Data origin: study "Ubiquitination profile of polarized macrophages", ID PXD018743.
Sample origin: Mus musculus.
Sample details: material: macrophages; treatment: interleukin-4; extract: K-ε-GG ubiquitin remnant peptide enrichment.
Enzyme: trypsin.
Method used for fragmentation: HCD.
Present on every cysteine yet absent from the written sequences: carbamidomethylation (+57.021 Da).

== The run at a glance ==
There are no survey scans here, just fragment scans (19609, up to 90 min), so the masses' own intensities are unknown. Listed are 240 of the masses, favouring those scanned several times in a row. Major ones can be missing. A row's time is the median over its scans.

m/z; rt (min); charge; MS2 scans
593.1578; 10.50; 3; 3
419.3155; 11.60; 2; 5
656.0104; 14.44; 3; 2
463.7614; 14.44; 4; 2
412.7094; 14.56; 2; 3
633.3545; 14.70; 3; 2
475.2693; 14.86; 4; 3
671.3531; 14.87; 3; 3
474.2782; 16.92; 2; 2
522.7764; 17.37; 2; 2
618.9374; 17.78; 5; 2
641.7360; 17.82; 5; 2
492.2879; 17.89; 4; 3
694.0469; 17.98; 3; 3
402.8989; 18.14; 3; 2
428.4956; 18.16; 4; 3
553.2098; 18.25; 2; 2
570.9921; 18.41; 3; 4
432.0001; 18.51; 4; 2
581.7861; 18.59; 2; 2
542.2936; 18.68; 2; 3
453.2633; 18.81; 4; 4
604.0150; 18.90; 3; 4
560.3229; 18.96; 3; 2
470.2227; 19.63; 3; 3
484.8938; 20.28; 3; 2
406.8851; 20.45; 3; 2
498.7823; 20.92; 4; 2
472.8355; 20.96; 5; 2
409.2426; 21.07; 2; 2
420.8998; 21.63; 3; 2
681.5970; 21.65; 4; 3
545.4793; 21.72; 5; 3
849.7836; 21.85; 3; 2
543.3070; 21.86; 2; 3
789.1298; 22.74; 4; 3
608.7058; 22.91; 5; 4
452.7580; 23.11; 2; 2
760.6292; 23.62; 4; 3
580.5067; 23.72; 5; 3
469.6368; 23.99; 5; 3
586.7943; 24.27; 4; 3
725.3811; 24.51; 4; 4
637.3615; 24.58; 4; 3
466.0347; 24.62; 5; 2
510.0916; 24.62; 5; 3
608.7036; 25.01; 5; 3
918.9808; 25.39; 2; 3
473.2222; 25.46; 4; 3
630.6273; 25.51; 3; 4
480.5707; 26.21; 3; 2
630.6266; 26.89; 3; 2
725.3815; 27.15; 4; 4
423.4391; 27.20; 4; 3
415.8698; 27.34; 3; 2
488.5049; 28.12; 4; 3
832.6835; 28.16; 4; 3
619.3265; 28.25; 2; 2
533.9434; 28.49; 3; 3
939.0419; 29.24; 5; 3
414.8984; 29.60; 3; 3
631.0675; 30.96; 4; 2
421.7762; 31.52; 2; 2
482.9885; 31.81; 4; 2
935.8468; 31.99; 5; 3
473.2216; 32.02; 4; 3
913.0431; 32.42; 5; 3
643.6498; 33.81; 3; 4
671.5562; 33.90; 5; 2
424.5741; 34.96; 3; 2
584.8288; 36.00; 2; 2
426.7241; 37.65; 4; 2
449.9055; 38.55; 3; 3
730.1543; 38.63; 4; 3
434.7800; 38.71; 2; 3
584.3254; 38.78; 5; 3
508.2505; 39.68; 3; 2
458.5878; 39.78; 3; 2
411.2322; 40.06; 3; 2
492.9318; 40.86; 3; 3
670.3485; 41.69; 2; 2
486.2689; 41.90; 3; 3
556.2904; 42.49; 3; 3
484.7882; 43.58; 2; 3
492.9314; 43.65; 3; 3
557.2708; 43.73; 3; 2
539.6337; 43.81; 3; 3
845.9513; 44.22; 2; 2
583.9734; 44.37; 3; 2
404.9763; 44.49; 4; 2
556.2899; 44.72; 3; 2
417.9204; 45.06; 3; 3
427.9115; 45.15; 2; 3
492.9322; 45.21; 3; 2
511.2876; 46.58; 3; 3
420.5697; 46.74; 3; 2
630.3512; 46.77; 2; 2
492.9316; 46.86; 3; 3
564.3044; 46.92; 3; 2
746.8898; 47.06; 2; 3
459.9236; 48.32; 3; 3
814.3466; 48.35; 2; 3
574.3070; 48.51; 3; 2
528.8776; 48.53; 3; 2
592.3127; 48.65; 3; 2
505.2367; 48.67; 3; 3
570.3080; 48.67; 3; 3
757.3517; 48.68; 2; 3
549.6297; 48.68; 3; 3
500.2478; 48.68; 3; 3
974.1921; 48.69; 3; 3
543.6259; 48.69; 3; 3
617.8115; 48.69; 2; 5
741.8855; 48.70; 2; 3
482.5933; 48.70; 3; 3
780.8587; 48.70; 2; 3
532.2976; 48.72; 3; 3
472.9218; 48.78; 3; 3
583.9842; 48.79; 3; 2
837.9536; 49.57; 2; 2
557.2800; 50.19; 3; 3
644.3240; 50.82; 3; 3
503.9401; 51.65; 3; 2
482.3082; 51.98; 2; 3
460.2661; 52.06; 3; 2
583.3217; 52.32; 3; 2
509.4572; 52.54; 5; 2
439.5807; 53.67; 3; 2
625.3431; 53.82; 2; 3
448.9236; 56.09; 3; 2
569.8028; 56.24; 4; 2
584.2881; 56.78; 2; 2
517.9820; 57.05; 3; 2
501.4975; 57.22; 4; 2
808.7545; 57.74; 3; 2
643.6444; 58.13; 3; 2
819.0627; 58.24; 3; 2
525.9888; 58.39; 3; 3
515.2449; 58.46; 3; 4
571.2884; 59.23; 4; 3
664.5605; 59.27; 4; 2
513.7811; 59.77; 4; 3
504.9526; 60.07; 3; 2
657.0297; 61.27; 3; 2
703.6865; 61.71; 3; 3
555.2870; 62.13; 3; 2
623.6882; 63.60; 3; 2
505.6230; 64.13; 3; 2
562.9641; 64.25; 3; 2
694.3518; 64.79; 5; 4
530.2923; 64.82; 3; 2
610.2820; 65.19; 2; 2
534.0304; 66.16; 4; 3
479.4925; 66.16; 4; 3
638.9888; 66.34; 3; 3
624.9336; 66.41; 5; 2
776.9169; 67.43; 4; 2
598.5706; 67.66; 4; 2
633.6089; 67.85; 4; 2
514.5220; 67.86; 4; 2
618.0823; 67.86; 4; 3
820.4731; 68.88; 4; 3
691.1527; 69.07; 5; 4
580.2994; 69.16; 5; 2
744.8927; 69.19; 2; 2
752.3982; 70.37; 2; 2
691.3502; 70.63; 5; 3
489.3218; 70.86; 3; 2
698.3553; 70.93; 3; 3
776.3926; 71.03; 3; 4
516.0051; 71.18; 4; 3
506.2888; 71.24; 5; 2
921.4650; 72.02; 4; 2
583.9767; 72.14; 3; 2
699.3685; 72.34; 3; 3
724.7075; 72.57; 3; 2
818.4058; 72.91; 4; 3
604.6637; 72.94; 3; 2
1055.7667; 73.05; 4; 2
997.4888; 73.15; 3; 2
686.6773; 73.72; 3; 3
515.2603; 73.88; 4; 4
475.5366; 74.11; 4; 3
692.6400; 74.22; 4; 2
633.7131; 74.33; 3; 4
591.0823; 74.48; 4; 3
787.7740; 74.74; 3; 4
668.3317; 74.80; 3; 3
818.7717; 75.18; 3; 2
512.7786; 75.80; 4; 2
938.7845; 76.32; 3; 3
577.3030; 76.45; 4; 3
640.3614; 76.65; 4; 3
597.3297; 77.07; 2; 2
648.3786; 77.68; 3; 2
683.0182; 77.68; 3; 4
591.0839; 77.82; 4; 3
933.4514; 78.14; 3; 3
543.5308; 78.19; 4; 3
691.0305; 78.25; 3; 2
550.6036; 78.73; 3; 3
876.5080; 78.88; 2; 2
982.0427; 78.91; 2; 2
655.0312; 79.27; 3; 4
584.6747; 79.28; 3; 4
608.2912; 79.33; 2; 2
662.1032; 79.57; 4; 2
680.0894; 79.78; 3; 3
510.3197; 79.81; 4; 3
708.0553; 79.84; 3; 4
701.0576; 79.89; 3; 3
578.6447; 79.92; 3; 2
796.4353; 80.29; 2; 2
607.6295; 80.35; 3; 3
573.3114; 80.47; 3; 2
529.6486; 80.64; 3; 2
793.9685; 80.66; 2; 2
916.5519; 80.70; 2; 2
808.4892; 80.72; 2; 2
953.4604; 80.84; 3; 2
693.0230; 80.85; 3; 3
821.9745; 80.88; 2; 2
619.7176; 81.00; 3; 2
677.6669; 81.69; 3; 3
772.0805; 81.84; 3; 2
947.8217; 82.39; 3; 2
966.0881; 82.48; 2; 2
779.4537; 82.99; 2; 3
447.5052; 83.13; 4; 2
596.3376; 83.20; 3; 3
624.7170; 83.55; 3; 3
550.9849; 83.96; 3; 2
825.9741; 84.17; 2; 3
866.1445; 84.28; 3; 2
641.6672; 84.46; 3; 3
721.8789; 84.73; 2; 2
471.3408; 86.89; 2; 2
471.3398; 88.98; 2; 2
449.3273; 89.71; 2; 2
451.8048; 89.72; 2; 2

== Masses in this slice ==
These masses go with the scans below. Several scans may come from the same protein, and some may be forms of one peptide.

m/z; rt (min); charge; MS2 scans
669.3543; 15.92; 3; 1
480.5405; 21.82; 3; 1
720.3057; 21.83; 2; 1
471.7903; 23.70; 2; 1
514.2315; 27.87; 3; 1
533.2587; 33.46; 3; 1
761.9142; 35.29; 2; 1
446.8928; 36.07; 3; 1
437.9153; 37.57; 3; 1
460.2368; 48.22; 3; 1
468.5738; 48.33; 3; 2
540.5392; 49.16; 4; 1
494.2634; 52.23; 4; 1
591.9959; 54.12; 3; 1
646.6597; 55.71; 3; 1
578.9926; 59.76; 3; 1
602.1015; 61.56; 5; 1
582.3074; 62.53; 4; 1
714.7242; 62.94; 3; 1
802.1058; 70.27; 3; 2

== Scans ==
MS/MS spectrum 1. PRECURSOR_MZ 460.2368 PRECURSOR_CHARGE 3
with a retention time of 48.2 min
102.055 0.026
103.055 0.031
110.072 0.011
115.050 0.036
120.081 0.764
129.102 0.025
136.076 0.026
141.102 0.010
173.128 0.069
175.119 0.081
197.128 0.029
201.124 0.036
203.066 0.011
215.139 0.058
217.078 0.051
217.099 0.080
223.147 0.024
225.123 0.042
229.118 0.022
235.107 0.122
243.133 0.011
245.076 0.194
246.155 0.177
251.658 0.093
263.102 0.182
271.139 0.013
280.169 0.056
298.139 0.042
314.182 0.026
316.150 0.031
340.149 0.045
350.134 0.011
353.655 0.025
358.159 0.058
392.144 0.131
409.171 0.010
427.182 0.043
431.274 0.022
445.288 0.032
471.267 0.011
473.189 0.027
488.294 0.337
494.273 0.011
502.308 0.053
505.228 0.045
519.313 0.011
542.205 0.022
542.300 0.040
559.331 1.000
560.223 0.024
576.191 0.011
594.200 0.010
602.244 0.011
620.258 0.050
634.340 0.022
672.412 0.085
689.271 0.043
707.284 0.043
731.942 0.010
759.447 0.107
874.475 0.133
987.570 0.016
Peak assignments:
102.055	Imm-E
120.081	Imm-F
173.128	internal-SI-CO
175.119	y1
201.124	internal-SI
203.066	internal-DS
215.139	internal-EL-CO
225.123	internal-EL-H2O
229.118	internal-LD
235.107	a2
243.133	internal-EL
245.076	internal-DE
246.155	y2
263.102	b2
280.169	y4++
298.139	internal-LDS-H2O
314.182	internal-AK[+114.0429]
316.150	internal-LDS
340.149	internal-DEL-H2O
358.159	internal-DEL
392.144	b3
471.267	y3-NH3
473.189	internal-DELD
488.294	y3
505.228	b4
542.300	y4-NH3
559.331	y4
602.244	b5-H2O
620.258	b5
672.412	y5
689.271	b6-H2O
707.284	b6
759.447	y6
874.475	y7
Candidate sequences: {"FDELDSIAK[+114.0429]AR": "very high, 99%"}
From: Transitional endoplasmic reticulum ATPase (Vcp, Q01853)

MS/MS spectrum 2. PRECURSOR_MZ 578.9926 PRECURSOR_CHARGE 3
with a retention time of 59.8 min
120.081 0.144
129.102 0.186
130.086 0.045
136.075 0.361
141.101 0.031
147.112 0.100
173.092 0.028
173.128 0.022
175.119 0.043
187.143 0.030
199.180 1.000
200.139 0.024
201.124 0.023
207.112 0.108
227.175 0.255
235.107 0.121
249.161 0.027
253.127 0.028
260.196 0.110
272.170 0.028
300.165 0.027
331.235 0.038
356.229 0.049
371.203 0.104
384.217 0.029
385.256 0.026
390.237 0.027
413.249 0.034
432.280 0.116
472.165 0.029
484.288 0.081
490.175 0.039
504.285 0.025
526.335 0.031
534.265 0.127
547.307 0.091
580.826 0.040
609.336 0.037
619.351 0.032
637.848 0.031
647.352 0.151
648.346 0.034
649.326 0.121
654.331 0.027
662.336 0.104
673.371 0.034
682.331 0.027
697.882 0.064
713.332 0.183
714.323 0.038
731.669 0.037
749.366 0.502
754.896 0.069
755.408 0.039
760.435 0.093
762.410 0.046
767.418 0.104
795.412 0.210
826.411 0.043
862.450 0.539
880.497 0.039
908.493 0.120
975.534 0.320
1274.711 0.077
Peak assignments:
129.102	y1-H2O
130.086	y1-NH3
136.075	Imm-Y
147.112	y1
173.092	internal-TA
173.128	internal-LS-CO
199.180	a2
201.124	internal-LS
207.112	internal-YA-CO
227.175	b2
235.107	internal-YA
260.196	y2
272.170	internal-GK[+114.0429]-CO
300.165	internal-GK[+114.0429]
331.235	y3
356.229	internal-K[+114.0429]I
371.203	internal-AGK[+114.0429]
390.237	b3
413.249	internal-GK[+114.0429]I
432.280	y4
484.288	internal-AGK[+114.0429]I
526.335	internal-GK[+114.0429]IL
534.265	internal-YAGK[+114.0429]
547.307	y5
609.336	y10++
637.848	y11++
662.336	y6
673.371	y12++
749.366	y7
754.896	y13++
760.435	b6
862.450	y8
975.534	y9
Candidate sequences: {"LIYAGK[+114.0429]ILSDDTALK": "very high, 99%"}
From: UV excision repair protein RAD23 homolog B (Rad23b, P54728)

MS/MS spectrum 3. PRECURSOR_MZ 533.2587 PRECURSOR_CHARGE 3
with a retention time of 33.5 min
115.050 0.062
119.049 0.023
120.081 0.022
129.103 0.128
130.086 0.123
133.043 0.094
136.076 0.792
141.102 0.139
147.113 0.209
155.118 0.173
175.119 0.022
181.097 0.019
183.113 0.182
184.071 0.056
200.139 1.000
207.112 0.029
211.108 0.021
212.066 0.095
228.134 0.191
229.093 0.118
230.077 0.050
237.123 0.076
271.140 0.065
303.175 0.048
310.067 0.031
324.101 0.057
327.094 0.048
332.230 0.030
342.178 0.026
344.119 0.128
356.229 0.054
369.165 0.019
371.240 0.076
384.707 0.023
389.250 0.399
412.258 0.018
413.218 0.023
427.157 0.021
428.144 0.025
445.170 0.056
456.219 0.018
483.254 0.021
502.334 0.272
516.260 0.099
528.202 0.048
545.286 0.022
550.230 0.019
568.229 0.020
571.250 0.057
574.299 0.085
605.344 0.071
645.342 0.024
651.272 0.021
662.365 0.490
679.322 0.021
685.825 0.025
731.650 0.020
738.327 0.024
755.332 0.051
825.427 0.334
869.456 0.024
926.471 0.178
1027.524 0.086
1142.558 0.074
Peak assignments:
129.103	y1-H2O
130.086	y1-NH3
133.043	Imm-C(cam)
136.076	Imm-Y
147.113	y1
200.139	a2
211.108	b2-NH3
228.134	b2
229.093	internal-NN
230.077	internal-ND
324.101	internal-YC
342.178	b3
344.119	internal-NND
356.229	internal-IK[+114.0429]
371.240	y2-H2O
389.250	y2
413.218	y5++
445.170	internal-NNDT
456.219	b4
502.334	y3
516.260	internal-CIK[+114.0429]
571.250	b5
645.342	y4-NH3
662.365	y4
679.322	internal-YCIK[+114.0429]
685.825	y10++
755.332	b7-H2O
825.427	y5
926.471	y6
1027.524	y7
1142.558	y8
Candidate sequences: {"NINNDTTYCIK[+114.0429]K": "very high, 99%"}
From: Endoribonuclease LACTB2 (Lactb2, Q99KR3)

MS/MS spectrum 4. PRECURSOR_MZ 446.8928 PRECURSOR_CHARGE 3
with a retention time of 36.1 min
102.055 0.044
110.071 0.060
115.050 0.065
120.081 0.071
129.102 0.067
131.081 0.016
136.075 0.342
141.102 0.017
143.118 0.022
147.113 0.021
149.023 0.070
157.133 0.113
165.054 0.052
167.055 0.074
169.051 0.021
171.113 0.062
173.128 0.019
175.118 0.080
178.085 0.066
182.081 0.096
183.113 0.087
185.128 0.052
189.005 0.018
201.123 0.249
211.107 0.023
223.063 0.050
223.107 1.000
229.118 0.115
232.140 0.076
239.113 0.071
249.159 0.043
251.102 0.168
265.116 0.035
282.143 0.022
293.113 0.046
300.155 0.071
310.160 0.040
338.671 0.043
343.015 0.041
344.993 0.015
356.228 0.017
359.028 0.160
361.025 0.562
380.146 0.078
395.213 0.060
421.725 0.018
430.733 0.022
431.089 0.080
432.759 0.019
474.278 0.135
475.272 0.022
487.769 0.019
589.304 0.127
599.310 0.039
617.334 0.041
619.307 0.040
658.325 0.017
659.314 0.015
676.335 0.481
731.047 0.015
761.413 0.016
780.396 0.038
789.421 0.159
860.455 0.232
Peak assignments:
102.055	Imm-E
136.075	Imm-Y
143.118	internal-VA-CO
157.133	internal-AL-CO
171.113	internal-VA
173.128	internal-LS-CO
175.118	y1
183.113	internal-LS-H2O
185.128	internal-AL
201.123	internal-LS
211.107	internal-EV-H2O
223.107	a2
229.118	internal-EV
232.140	y2
251.102	b2
265.116	internal-YE-CO
282.143	internal-EVA-H2O
293.113	internal-YE
300.155	internal-EVA
338.671	y5++
380.146	b3
395.213	y6++
421.725	y7-H2O++
430.733	y7++
474.278	y3
589.304	y4
658.325	y5-H2O
659.314	y5-NH3
676.335	y5
789.421	y6
860.455	y7
Candidate sequences: {"SYEVALSDK[+114.0429]GR": "very high, 99%"}
From: Fibronectin type III domain-containing protein 3B (Fndc3b, Q6NWW9)

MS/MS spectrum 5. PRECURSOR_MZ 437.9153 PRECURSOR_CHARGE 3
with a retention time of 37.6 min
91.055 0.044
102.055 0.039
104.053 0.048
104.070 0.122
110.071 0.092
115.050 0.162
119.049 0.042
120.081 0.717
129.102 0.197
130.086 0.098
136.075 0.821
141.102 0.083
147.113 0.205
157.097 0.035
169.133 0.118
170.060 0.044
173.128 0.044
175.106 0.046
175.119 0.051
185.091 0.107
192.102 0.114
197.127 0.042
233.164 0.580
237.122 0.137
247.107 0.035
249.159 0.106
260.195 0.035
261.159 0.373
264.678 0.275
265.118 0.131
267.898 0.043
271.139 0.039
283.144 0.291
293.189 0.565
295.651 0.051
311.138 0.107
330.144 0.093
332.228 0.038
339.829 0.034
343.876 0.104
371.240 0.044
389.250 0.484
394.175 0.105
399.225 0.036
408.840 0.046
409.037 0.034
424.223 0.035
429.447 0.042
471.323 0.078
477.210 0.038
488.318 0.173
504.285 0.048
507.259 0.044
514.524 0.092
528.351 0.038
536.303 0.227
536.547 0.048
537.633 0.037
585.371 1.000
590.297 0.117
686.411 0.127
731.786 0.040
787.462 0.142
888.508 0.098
Peak assignments:
120.081	Imm-F
129.102	y1-H2O
130.086	y1-NH3
136.075	Imm-Y
147.113	y1
169.133	internal-PV-CO
197.127	internal-PV
233.164	a2
237.122	internal-YT-CO
247.107	internal-YT-H2O
261.159	b2
265.118	internal-YT
283.144	internal-FY-CO
293.189	y4++
311.138	internal-FY
371.240	y2-H2O
389.250	y2
399.225	internal-TTPV
424.223	b3
488.318	y3
507.259	b4-H2O
585.371	y4
686.411	y5
787.462	y6
888.508	y7
Candidate sequences: {"IFYTTTPVK[+114.0429]K": "very high, 99%"}
From: Endoribonuclease LACTB2 (Lactb2, Q99KR3)

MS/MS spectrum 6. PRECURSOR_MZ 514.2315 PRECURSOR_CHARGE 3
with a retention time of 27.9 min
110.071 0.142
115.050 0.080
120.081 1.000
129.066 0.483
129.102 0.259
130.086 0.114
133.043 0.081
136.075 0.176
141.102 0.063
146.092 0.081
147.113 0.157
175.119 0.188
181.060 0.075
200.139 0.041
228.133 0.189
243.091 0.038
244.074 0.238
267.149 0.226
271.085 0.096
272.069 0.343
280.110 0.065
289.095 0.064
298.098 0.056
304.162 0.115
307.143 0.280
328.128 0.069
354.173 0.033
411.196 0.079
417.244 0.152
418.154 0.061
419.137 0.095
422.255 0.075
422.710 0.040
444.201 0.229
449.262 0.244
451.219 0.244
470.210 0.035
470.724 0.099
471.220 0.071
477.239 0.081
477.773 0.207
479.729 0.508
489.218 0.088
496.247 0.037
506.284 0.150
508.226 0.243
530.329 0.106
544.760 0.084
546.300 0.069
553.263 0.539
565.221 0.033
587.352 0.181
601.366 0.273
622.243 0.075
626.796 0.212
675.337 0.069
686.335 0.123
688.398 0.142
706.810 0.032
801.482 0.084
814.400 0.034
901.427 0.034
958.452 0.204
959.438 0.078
Peak assignments:
110.071	Imm-H
120.081	Imm-F
129.102	y1-H2O
130.086	y1-NH3
133.043	Imm-C(cam)
147.113	y1
271.085	b2-H2O
272.069	b2-NH3
289.095	b2
298.098	internal-HC
307.143	y2
418.154	b3-H2O
419.137	b3-NH3
444.201	y3
451.219	y6++
470.724	y7-H2O++
471.220	y7-NH3++
479.729	y7++
508.226	precursor-H2O+++
553.263	y8++
565.221	b4-H2O
622.243	b5-H2O
626.796	y9++
686.335	y4
706.810	y10++
814.400	y5
901.427	y6
958.452	y7
Candidate sequences: {"QCFFGSQK[+114.0429]HCK": "very high, 99%"}
From: Fibronectin type III domain-containing protein 3B (Fndc3b, Q6NWW9)

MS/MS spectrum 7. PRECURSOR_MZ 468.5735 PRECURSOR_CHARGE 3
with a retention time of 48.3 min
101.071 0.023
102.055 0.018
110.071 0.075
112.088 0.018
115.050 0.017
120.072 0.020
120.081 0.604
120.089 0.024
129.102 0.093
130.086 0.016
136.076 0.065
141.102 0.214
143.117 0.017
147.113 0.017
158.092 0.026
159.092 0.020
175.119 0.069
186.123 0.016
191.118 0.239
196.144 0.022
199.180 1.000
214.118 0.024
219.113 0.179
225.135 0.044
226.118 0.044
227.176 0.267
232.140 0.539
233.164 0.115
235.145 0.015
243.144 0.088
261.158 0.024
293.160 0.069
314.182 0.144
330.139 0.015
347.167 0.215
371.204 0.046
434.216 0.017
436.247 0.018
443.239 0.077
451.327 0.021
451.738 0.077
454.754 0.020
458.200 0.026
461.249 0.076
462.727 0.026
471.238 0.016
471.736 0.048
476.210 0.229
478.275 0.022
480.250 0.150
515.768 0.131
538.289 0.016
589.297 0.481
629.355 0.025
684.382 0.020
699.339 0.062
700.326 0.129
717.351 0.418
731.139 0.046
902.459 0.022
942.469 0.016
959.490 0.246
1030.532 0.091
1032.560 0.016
Peak assignments: none
Candidate sequences: unidentified

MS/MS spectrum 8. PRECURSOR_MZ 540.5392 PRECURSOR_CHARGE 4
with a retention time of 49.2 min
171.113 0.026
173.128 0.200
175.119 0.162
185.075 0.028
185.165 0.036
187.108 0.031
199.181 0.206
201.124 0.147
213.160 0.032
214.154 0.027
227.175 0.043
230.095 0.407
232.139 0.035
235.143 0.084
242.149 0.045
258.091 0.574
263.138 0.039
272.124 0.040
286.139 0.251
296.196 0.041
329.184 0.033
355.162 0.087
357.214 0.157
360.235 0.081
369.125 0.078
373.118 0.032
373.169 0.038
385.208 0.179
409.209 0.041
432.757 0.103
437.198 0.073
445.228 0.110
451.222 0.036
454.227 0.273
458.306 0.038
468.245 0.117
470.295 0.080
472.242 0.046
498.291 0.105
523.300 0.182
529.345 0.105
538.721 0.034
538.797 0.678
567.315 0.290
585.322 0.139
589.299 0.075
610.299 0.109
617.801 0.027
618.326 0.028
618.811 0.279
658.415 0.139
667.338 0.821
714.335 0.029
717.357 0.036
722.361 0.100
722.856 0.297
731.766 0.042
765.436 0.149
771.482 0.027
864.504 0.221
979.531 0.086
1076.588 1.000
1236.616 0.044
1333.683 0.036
Peak assignments:
171.113	b2
173.128	internal-IS-CO
175.119	y1
185.165	internal-VI-CO
201.124	internal-IS
213.160	internal-VI
214.154	internal-IQ-CO
230.095	internal-PC-CO
242.149	internal-IQ
258.091	internal-PC
272.124	internal-GDV
286.139	b3
329.184	internal-SIQ
357.214	a4
360.235	y3
373.118	internal-CPD
385.208	b4
432.757	y6++
445.228	y10+++
470.295	a5
498.291	b5
523.300	y4
538.797	y8++
567.315	b6-H2O
585.322	b6
610.299	y9-NH3++
618.811	y9++
667.338	y10++
717.357	internal-PDVK[+114.0429]Y
722.361	y11-H2O++
722.856	y11-NH3++
765.436	y5
864.504	y6
979.531	y7
1076.588	y8
1236.616	y9
Candidate sequences: {"LGDVISIQPCPDVK[+114.0429]YGKR": "very high, 99%"}
From: Transitional endoplasmic reticulum ATPase (Vcp, Q01853)

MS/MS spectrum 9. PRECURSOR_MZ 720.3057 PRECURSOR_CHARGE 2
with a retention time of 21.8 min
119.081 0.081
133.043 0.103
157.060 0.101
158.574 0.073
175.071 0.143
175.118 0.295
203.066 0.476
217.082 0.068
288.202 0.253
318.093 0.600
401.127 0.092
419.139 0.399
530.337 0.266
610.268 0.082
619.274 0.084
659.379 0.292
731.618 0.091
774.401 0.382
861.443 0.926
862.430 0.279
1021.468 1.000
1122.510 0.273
Peak assignments:
133.043	Imm-C(cam)
175.071	a2
175.118	y1
203.066	b2
217.082	internal-DT
288.202	y2
318.093	b3
401.127	b4-H2O
419.139	b4
530.337	y3
610.268	y9-H2O++
619.274	y9++
659.379	y4
774.401	y5
861.443	y6
1021.468	y7
1122.510	y8
Candidate sequences: {"SDDTCSDEK[+114.0429]IR": "very high, 99%"}
From: Transitional endoplasmic reticulum ATPase (Vcp, Q01853)

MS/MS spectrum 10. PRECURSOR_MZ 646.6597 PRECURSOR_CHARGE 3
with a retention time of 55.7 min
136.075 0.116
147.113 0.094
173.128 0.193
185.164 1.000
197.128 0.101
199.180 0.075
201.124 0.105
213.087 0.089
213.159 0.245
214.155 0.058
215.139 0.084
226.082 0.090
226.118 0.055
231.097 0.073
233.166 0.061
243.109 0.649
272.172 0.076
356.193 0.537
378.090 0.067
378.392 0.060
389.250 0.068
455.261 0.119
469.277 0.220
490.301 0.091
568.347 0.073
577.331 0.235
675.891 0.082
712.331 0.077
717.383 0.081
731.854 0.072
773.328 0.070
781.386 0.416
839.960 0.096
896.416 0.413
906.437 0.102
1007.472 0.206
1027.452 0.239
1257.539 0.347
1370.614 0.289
Peak assignments:
147.113	y1
185.164	a2
197.128	internal-LT-H2O
213.087	internal-TE-H2O
213.159	b2
215.139	internal-LT
231.097	internal-TE
243.109	internal-NQ
356.193	internal-INQ
389.250	y2
455.261	b4
469.277	internal-INQI
490.301	y3
568.347	b5
577.331	y4
717.383	y6-CH4SO
781.386	y6
896.416	y7
1027.452	y8
1257.539	y10
1370.614	y11
Candidate sequences: {"VINQILTEMDGM[+15.9949]STK[+114.0429]K": "very high, 99%"}
From: Transitional endoplasmic reticulum ATPase (Vcp, Q01853)

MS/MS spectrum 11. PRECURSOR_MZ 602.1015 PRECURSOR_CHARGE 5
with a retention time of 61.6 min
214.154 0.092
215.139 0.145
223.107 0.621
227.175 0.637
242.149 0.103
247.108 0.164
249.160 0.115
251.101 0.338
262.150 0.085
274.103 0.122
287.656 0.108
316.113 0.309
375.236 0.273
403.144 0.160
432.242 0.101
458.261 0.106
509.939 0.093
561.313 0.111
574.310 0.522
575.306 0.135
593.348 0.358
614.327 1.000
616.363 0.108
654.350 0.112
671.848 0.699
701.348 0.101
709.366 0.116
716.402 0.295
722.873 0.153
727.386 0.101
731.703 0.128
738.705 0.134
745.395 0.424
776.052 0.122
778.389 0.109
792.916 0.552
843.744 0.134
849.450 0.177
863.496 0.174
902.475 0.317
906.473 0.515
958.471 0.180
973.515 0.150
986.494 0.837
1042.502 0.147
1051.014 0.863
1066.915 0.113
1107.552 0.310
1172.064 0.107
Peak assignments:
223.107	internal-YS-CO
227.175	b2
251.101	internal-YS
274.103	internal-SGE
287.656	y4++
316.113	internal-GEE
403.144	internal-SGEE
574.310	y4
614.327	y10++
671.848	y11++
738.705	y17+++
792.916	y12++
843.744	y20+++
849.450	y13++
906.473	y14++
958.471	y8
986.494	y15++
1042.502	y16-NH3++
1051.014	y16++
1107.552	y17++
1172.064	y18++
Candidate sequences: {"IIYSGEELECNLK[+114.0429]DLRPATDYHVR selected as M+1": "very high, 99%"}
From: Fibronectin type III domain-containing protein 3B (Fndc3b, Q6NWW9)

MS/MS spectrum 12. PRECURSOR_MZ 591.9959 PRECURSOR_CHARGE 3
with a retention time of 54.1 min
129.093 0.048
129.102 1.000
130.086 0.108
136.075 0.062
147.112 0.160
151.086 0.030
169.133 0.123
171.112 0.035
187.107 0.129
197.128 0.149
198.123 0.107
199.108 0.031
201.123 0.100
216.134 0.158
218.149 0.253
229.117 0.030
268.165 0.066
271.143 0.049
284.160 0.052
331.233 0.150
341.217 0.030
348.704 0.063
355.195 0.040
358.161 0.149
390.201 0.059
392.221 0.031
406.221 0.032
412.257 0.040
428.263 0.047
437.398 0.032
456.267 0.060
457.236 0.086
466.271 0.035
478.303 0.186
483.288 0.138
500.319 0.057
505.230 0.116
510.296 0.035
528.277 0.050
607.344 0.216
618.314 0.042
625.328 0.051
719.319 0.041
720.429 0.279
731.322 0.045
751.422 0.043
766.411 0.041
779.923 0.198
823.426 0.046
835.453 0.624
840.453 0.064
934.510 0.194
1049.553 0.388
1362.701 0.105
Peak assignments:
129.102	y1-H2O
130.086	y1-NH3
147.112	y1
169.133	internal-PV-CO
171.112	internal-VA
197.128	internal-PV
198.123	b2-H2O
199.108	b2-NH3
201.123	y2-NH3
216.134	b2
218.149	y2
229.117	internal-DL
268.165	internal-PVA
284.160	internal-SPV
331.233	y3
355.195	internal-SPVA
358.161	internal-DLE
390.201	internal-LEF
412.257	b4
457.236	internal-K[+114.0429]DV
466.271	b5-NH3
478.303	y4
483.288	b5
505.230	internal-DLEF
528.277	internal-VAK[+114.0429]D
607.344	y5
625.328	internal-PVAK[+114.0429]D
720.429	y6
779.923	y13++
823.426	b7-NH3
835.453	y7
840.453	b7
934.510	y8
1049.553	y9
Candidate sequences: {"KSPVAK[+114.0429]DVDLEFLAK": "very high, 99%"}
From: Transitional endoplasmic reticulum ATPase (Vcp, Q01853)

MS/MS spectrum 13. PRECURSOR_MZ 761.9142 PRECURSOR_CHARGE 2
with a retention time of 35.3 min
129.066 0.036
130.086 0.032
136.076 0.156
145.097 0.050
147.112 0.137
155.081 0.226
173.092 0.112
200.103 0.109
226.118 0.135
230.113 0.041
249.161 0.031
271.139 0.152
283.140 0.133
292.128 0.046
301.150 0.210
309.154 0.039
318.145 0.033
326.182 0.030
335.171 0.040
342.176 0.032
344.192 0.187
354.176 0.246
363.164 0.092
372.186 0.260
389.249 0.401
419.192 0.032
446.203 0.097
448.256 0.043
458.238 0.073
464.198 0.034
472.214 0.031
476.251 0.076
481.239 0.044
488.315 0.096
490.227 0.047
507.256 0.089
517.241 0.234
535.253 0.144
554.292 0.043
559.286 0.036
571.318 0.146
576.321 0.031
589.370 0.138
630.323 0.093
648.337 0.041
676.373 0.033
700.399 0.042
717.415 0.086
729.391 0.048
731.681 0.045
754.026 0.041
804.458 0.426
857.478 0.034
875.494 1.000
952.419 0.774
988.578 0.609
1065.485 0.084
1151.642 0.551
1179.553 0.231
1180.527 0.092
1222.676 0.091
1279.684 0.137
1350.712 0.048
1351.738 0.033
Peak assignments:
129.066	internal-AG
130.086	y1-NH3
136.076	Imm-Y
145.097	a2
147.112	y1
155.081	b2-H2O
173.092	b2
200.103	internal-AGA
226.118	b3-H2O
230.113	internal-QT
283.140	b4-H2O
292.128	internal-GAY
301.150	b4
344.192	a5
354.176	b5-H2O
363.164	internal-AGAY
372.186	b5
389.249	y2
488.315	y3
507.256	a6
517.241	b6-H2O
535.253	b6
571.318	internal-QTVK[+114.0429]
576.321	y9++
589.370	y4
630.323	b7-H2O
648.337	b7
700.399	y5-NH3
717.415	y5
804.458	y6
857.478	y7-H2O
875.494	y7
988.578	y8
1151.642	y9
1222.676	y10
1279.684	y11
Candidate sequences: {"ATAGAYIASQTVK[+114.0429]K": "very high, 99%"}
From: Proteasome subunit beta type-5 (Psmb5, O55234)

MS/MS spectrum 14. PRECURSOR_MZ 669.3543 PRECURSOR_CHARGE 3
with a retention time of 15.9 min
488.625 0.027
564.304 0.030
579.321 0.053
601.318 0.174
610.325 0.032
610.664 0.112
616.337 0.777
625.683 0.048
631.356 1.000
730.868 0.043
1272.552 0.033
Peak assignments: none
Candidate sequences: unidentified

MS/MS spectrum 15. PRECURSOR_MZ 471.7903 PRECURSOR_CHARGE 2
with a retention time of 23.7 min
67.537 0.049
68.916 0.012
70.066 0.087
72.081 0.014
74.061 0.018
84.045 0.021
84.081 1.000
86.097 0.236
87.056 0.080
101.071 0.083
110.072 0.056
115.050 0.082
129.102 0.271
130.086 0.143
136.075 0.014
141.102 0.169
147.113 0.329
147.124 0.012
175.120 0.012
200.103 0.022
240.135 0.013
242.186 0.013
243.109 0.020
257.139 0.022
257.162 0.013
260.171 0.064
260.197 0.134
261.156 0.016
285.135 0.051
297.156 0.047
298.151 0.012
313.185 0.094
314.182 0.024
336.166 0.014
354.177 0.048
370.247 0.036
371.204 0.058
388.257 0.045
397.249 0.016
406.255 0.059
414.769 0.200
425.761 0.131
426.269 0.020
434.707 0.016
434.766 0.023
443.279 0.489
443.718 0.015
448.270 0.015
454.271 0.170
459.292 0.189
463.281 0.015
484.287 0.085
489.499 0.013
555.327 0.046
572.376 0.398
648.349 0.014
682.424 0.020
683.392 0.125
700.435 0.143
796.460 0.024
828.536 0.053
Peak assignments:
84.045	Imm-Q-NH3
84.081	Imm-K-NH3
86.097	Imm-L/I
101.071	Imm-Q
129.102	y1-H2O
130.086	y1-NH3
147.113	y1
242.186	y2-H2O
260.197	y2
313.185	internal-QLA
354.177	b2-NH3
370.247	y3-H2O
371.204	b2
388.257	y3
426.269	internal-LAQI
459.292	y4
463.281	precursor-NH3++
484.287	b3
555.327	b4
572.376	y5
700.435	y6
796.460	b6
Candidate sequences: {"K[+114.0429]QLAQIK": "very high, 99%"}
From: Transitional endoplasmic reticulum ATPase (Vcp, Q01853)

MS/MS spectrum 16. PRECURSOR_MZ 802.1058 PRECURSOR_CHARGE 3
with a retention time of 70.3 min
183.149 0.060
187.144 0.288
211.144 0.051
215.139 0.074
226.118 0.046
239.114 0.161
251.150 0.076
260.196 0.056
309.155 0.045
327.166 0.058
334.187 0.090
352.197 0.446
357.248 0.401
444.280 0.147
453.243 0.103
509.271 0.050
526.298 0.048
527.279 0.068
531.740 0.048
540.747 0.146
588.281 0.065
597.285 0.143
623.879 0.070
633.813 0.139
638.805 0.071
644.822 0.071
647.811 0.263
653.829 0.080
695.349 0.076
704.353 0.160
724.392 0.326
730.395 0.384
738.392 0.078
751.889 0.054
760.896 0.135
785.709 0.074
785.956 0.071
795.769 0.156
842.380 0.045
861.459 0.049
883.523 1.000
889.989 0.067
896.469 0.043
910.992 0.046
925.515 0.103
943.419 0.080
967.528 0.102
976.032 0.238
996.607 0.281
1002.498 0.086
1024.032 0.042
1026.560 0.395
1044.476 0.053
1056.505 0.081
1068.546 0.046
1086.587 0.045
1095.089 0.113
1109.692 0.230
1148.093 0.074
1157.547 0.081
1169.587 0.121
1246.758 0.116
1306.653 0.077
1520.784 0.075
Peak assignments: none
Candidate sequences: no peptide assigned

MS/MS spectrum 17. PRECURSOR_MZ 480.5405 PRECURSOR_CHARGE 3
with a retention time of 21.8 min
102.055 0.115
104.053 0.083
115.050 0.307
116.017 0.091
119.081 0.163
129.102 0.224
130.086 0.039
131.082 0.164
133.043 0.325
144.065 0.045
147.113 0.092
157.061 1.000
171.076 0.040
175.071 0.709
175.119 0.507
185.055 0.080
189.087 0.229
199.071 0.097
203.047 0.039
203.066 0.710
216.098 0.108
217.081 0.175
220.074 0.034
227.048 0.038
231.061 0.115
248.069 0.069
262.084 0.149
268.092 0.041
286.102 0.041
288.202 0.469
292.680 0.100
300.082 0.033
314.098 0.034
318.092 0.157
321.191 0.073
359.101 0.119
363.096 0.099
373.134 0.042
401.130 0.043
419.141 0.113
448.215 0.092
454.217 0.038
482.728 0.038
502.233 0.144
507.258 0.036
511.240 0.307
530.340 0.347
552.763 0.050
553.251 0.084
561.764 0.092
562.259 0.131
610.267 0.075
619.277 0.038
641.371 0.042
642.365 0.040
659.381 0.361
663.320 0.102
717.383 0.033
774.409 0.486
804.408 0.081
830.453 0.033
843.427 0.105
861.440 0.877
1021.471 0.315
Same neutral mass as scan 9, at another charge and at about the same time. Recurring here: that scan's y1, y2, y3, y4, y5, y6, y7 and y9++.
Peak assignments:
102.055	Imm-E
133.043	Imm-C(cam)
175.071	a2
175.119	y1
185.055	b2-H2O
189.087	internal-DT-CO
199.071	internal-DT-H2O
203.066	b2
217.081	internal-DT
220.074	internal-CS-CO
231.061	internal-DD
248.069	internal-CS
262.084	internal-TC
288.202	y2
300.082	b3-H2O
318.092	b3
321.191	y4-H2O++
363.096	internal-CSD
401.130	b4-H2O
419.141	b4
502.233	y7-H2O++
511.240	y7++
530.340	y3
552.763	y8-H2O++
553.251	y8-NH3++
561.764	y8++
610.267	y9-H2O++
619.277	y9++
641.371	y4-H2O
659.381	y4
774.409	y5
843.427	y6-H2O
861.440	y6
1021.471	y7
Candidate sequences: {"SDDTCSDEK[+114.0429]IR": "very high, 99%"}
From: Transitional endoplasmic reticulum ATPase (Vcp, Q01853)

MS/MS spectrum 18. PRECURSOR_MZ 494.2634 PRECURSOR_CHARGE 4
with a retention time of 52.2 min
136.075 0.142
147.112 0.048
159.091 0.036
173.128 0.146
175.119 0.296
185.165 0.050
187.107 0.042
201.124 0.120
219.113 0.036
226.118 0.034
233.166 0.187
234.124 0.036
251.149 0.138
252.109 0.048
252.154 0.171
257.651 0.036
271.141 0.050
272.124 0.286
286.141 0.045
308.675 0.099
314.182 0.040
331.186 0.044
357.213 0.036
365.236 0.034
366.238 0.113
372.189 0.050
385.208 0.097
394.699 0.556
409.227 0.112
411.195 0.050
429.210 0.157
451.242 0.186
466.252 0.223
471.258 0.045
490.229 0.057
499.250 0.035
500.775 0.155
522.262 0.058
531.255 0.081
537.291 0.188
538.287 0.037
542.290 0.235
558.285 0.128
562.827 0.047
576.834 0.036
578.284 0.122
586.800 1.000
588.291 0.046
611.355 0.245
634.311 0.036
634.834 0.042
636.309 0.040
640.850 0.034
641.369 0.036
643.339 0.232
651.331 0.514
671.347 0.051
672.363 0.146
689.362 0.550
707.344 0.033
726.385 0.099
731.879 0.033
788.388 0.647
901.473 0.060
Peak assignments:
175.119	y1
226.118	internal-AGP
251.149	internal-IH
252.109	internal-HN
272.124	internal-GDV
286.141	internal-IGD
314.182	b2
385.208	internal-IGDV
394.699	y7++
409.227	y3
411.195	b3-H2O
429.210	b3
451.242	y8++
466.252	y4
471.258	internal-K[+114.0429]DL
500.775	y9++
537.291	y5
542.290	b4
558.285	y10++
578.284	y11-NH3++
586.800	y11++
634.311	y6-NH3
634.834	y12-NH3++
643.339	y12++
651.331	y6
671.347	b5-H2O
689.362	b5
788.388	y7
901.473	y8
Candidate sequences: {"AK[+114.0429]DLFIGDVIHNAGPHR": "very high, 99%"}
From: N-acetyllactosaminide beta-1,3-N-acetylglucosaminyltransferase 2 (B3GNT2, Q9Z222)

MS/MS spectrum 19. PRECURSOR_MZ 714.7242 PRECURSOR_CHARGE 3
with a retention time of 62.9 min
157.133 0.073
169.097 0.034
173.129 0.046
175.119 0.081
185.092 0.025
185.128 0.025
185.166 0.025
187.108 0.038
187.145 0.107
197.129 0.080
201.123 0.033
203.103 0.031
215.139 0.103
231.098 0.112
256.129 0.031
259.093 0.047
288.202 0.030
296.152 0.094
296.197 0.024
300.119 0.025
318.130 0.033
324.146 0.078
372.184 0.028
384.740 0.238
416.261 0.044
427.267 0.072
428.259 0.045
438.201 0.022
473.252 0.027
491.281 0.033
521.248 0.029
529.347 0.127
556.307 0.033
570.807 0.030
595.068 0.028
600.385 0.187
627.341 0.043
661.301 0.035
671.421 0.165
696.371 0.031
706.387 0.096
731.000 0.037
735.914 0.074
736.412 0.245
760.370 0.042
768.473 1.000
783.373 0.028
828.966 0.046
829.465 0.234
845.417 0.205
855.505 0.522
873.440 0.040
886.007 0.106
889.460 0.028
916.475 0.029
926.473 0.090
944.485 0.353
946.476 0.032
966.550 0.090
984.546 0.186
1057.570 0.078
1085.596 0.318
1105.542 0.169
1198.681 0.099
Peak assignments:
157.133	a2
169.097	internal-PA
175.119	y1
185.092	internal-SP
185.128	b2
187.145	internal-IT-CO
197.129	internal-IT-H2O
203.103	internal-TE-CO
215.139	internal-IT
231.098	internal-TE
256.129	internal-SPA
288.202	y2
300.119	internal-TES-H2O
318.130	internal-TES
384.740	y7++
416.261	y3
427.267	b3
428.259	y8++
529.347	y4
556.307	b4
570.807	b10-H2O++
600.385	y5
627.341	b5
671.421	y6
696.371	b6-H2O
706.387	y13-NH3++
768.473	y7
845.417	b7
855.505	y8
926.473	b8-H2O
944.485	b8
984.546	y9
1057.570	b9
1085.596	y10
1198.681	y11
Candidate sequences: {"ALK[+114.0429]EASMVITESPAALQLR": "very high, 99%"}
From: Stomatin (Stom, P54116)

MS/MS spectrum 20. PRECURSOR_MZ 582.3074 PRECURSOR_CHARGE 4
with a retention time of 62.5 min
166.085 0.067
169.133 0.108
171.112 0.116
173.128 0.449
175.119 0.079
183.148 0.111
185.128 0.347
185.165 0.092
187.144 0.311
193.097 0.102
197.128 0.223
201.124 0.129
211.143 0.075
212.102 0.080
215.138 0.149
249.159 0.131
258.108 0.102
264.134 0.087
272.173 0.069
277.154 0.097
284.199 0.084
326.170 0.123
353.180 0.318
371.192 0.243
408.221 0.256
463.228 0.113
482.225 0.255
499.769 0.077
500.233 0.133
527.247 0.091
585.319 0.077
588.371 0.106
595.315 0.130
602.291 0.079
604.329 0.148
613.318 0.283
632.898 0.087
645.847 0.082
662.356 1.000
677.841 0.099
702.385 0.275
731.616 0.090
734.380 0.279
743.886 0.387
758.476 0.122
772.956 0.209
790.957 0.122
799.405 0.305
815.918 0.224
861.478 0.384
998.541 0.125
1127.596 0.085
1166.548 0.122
Peak assignments:
169.133	internal-PV-CO
197.128	internal-PV
215.138	a2
258.108	internal-QE
326.170	internal-PVE
353.180	b3-H2O
371.192	b3
463.228	internal-PVEH
482.225	b4-H2O
499.769	y7++
500.233	b4
585.319	a5
602.291	internal-PDK[+114.0429]F
613.318	b5
662.356	y10++
743.886	y11++
799.405	y12-NH3++
861.478	y6
998.541	y7
Candidate sequences: {"ELQELVQYPVEHPDK[+114.0429]FLK": "high, 85%", "another sequence or form": "very low, 15%"}
From: Transitional endoplasmic reticulum ATPase (Vcp, Q01853)

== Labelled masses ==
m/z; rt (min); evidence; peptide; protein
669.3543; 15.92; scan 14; unknown; -
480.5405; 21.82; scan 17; SDDTCSDEK[+114.0429]IR; Vcp
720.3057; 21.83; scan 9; SDDTCSDEK[+114.0429]IR; Vcp
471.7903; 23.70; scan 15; K[+114.0429]QLAQIK; Vcp
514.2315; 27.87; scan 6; QCFFGSQK[+114.0429]HCK; Fndc3b
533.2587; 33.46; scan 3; NINNDTTYCIK[+114.0429]K; Lactb2
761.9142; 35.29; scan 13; ATAGAYIASQTVK[+114.0429]K; Psmb5
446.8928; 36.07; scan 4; SYEVALSDK[+114.0429]GR; Fndc3b
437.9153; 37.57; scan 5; IFYTTTPVK[+114.0429]K; Lactb2
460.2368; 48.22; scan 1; FDELDSIAK[+114.0429]AR; Vcp
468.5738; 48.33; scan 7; unknown; -
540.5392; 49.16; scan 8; LGDVISIQPCPDVK[+114.0429]YGKR; Vcp
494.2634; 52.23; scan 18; AK[+114.0429]DLFIGDVIHNAGPHR; B3GNT2
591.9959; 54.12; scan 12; KSPVAK[+114.0429]DVDLEFLAK; Vcp
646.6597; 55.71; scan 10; VINQILTEMDGM[+15.9949]STK[+114.0429]K; Vcp
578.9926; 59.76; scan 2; LIYAGK[+114.0429]ILSDDTALK; Rad23b
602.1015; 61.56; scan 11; IIYSGEELECNLK[+114.0429]DLRPATDYHVR selected as M+1; Fndc3b
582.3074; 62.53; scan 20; ELQELVQYPVEHPDK[+114.0429]FLK; Vcp
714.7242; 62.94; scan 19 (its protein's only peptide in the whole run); ALK[+114.0429]EASMVITESPAALQLR; Stom (rests on one peptide)
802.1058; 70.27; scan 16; unknown; -

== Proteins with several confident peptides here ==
- Scans 1, 8, 9, 10, 12, 15, 17 and 20: 7 peptides of Transitional endoplasmic reticulum ATPase (Vcp, Q01853). These scans cover residues 73-83, 96-113, 211-217, 488-505, 576-586, 600-615 and 663-677 of its 806 residues.
- Scans 3 and 5: 2 peptides of Endoribonuclease LACTB2 (Lactb2, Q99KR3). These scans cover residues 92-103 and 274-283 of its 288 residues.
- Scans 4, 6 and 11: 3 peptides of Fibronectin type III domain-containing protein 3B (Fndc3b, Q6NWW9). These scans cover residues 318-328, 334-357 and 430-440 of its 1207 residues.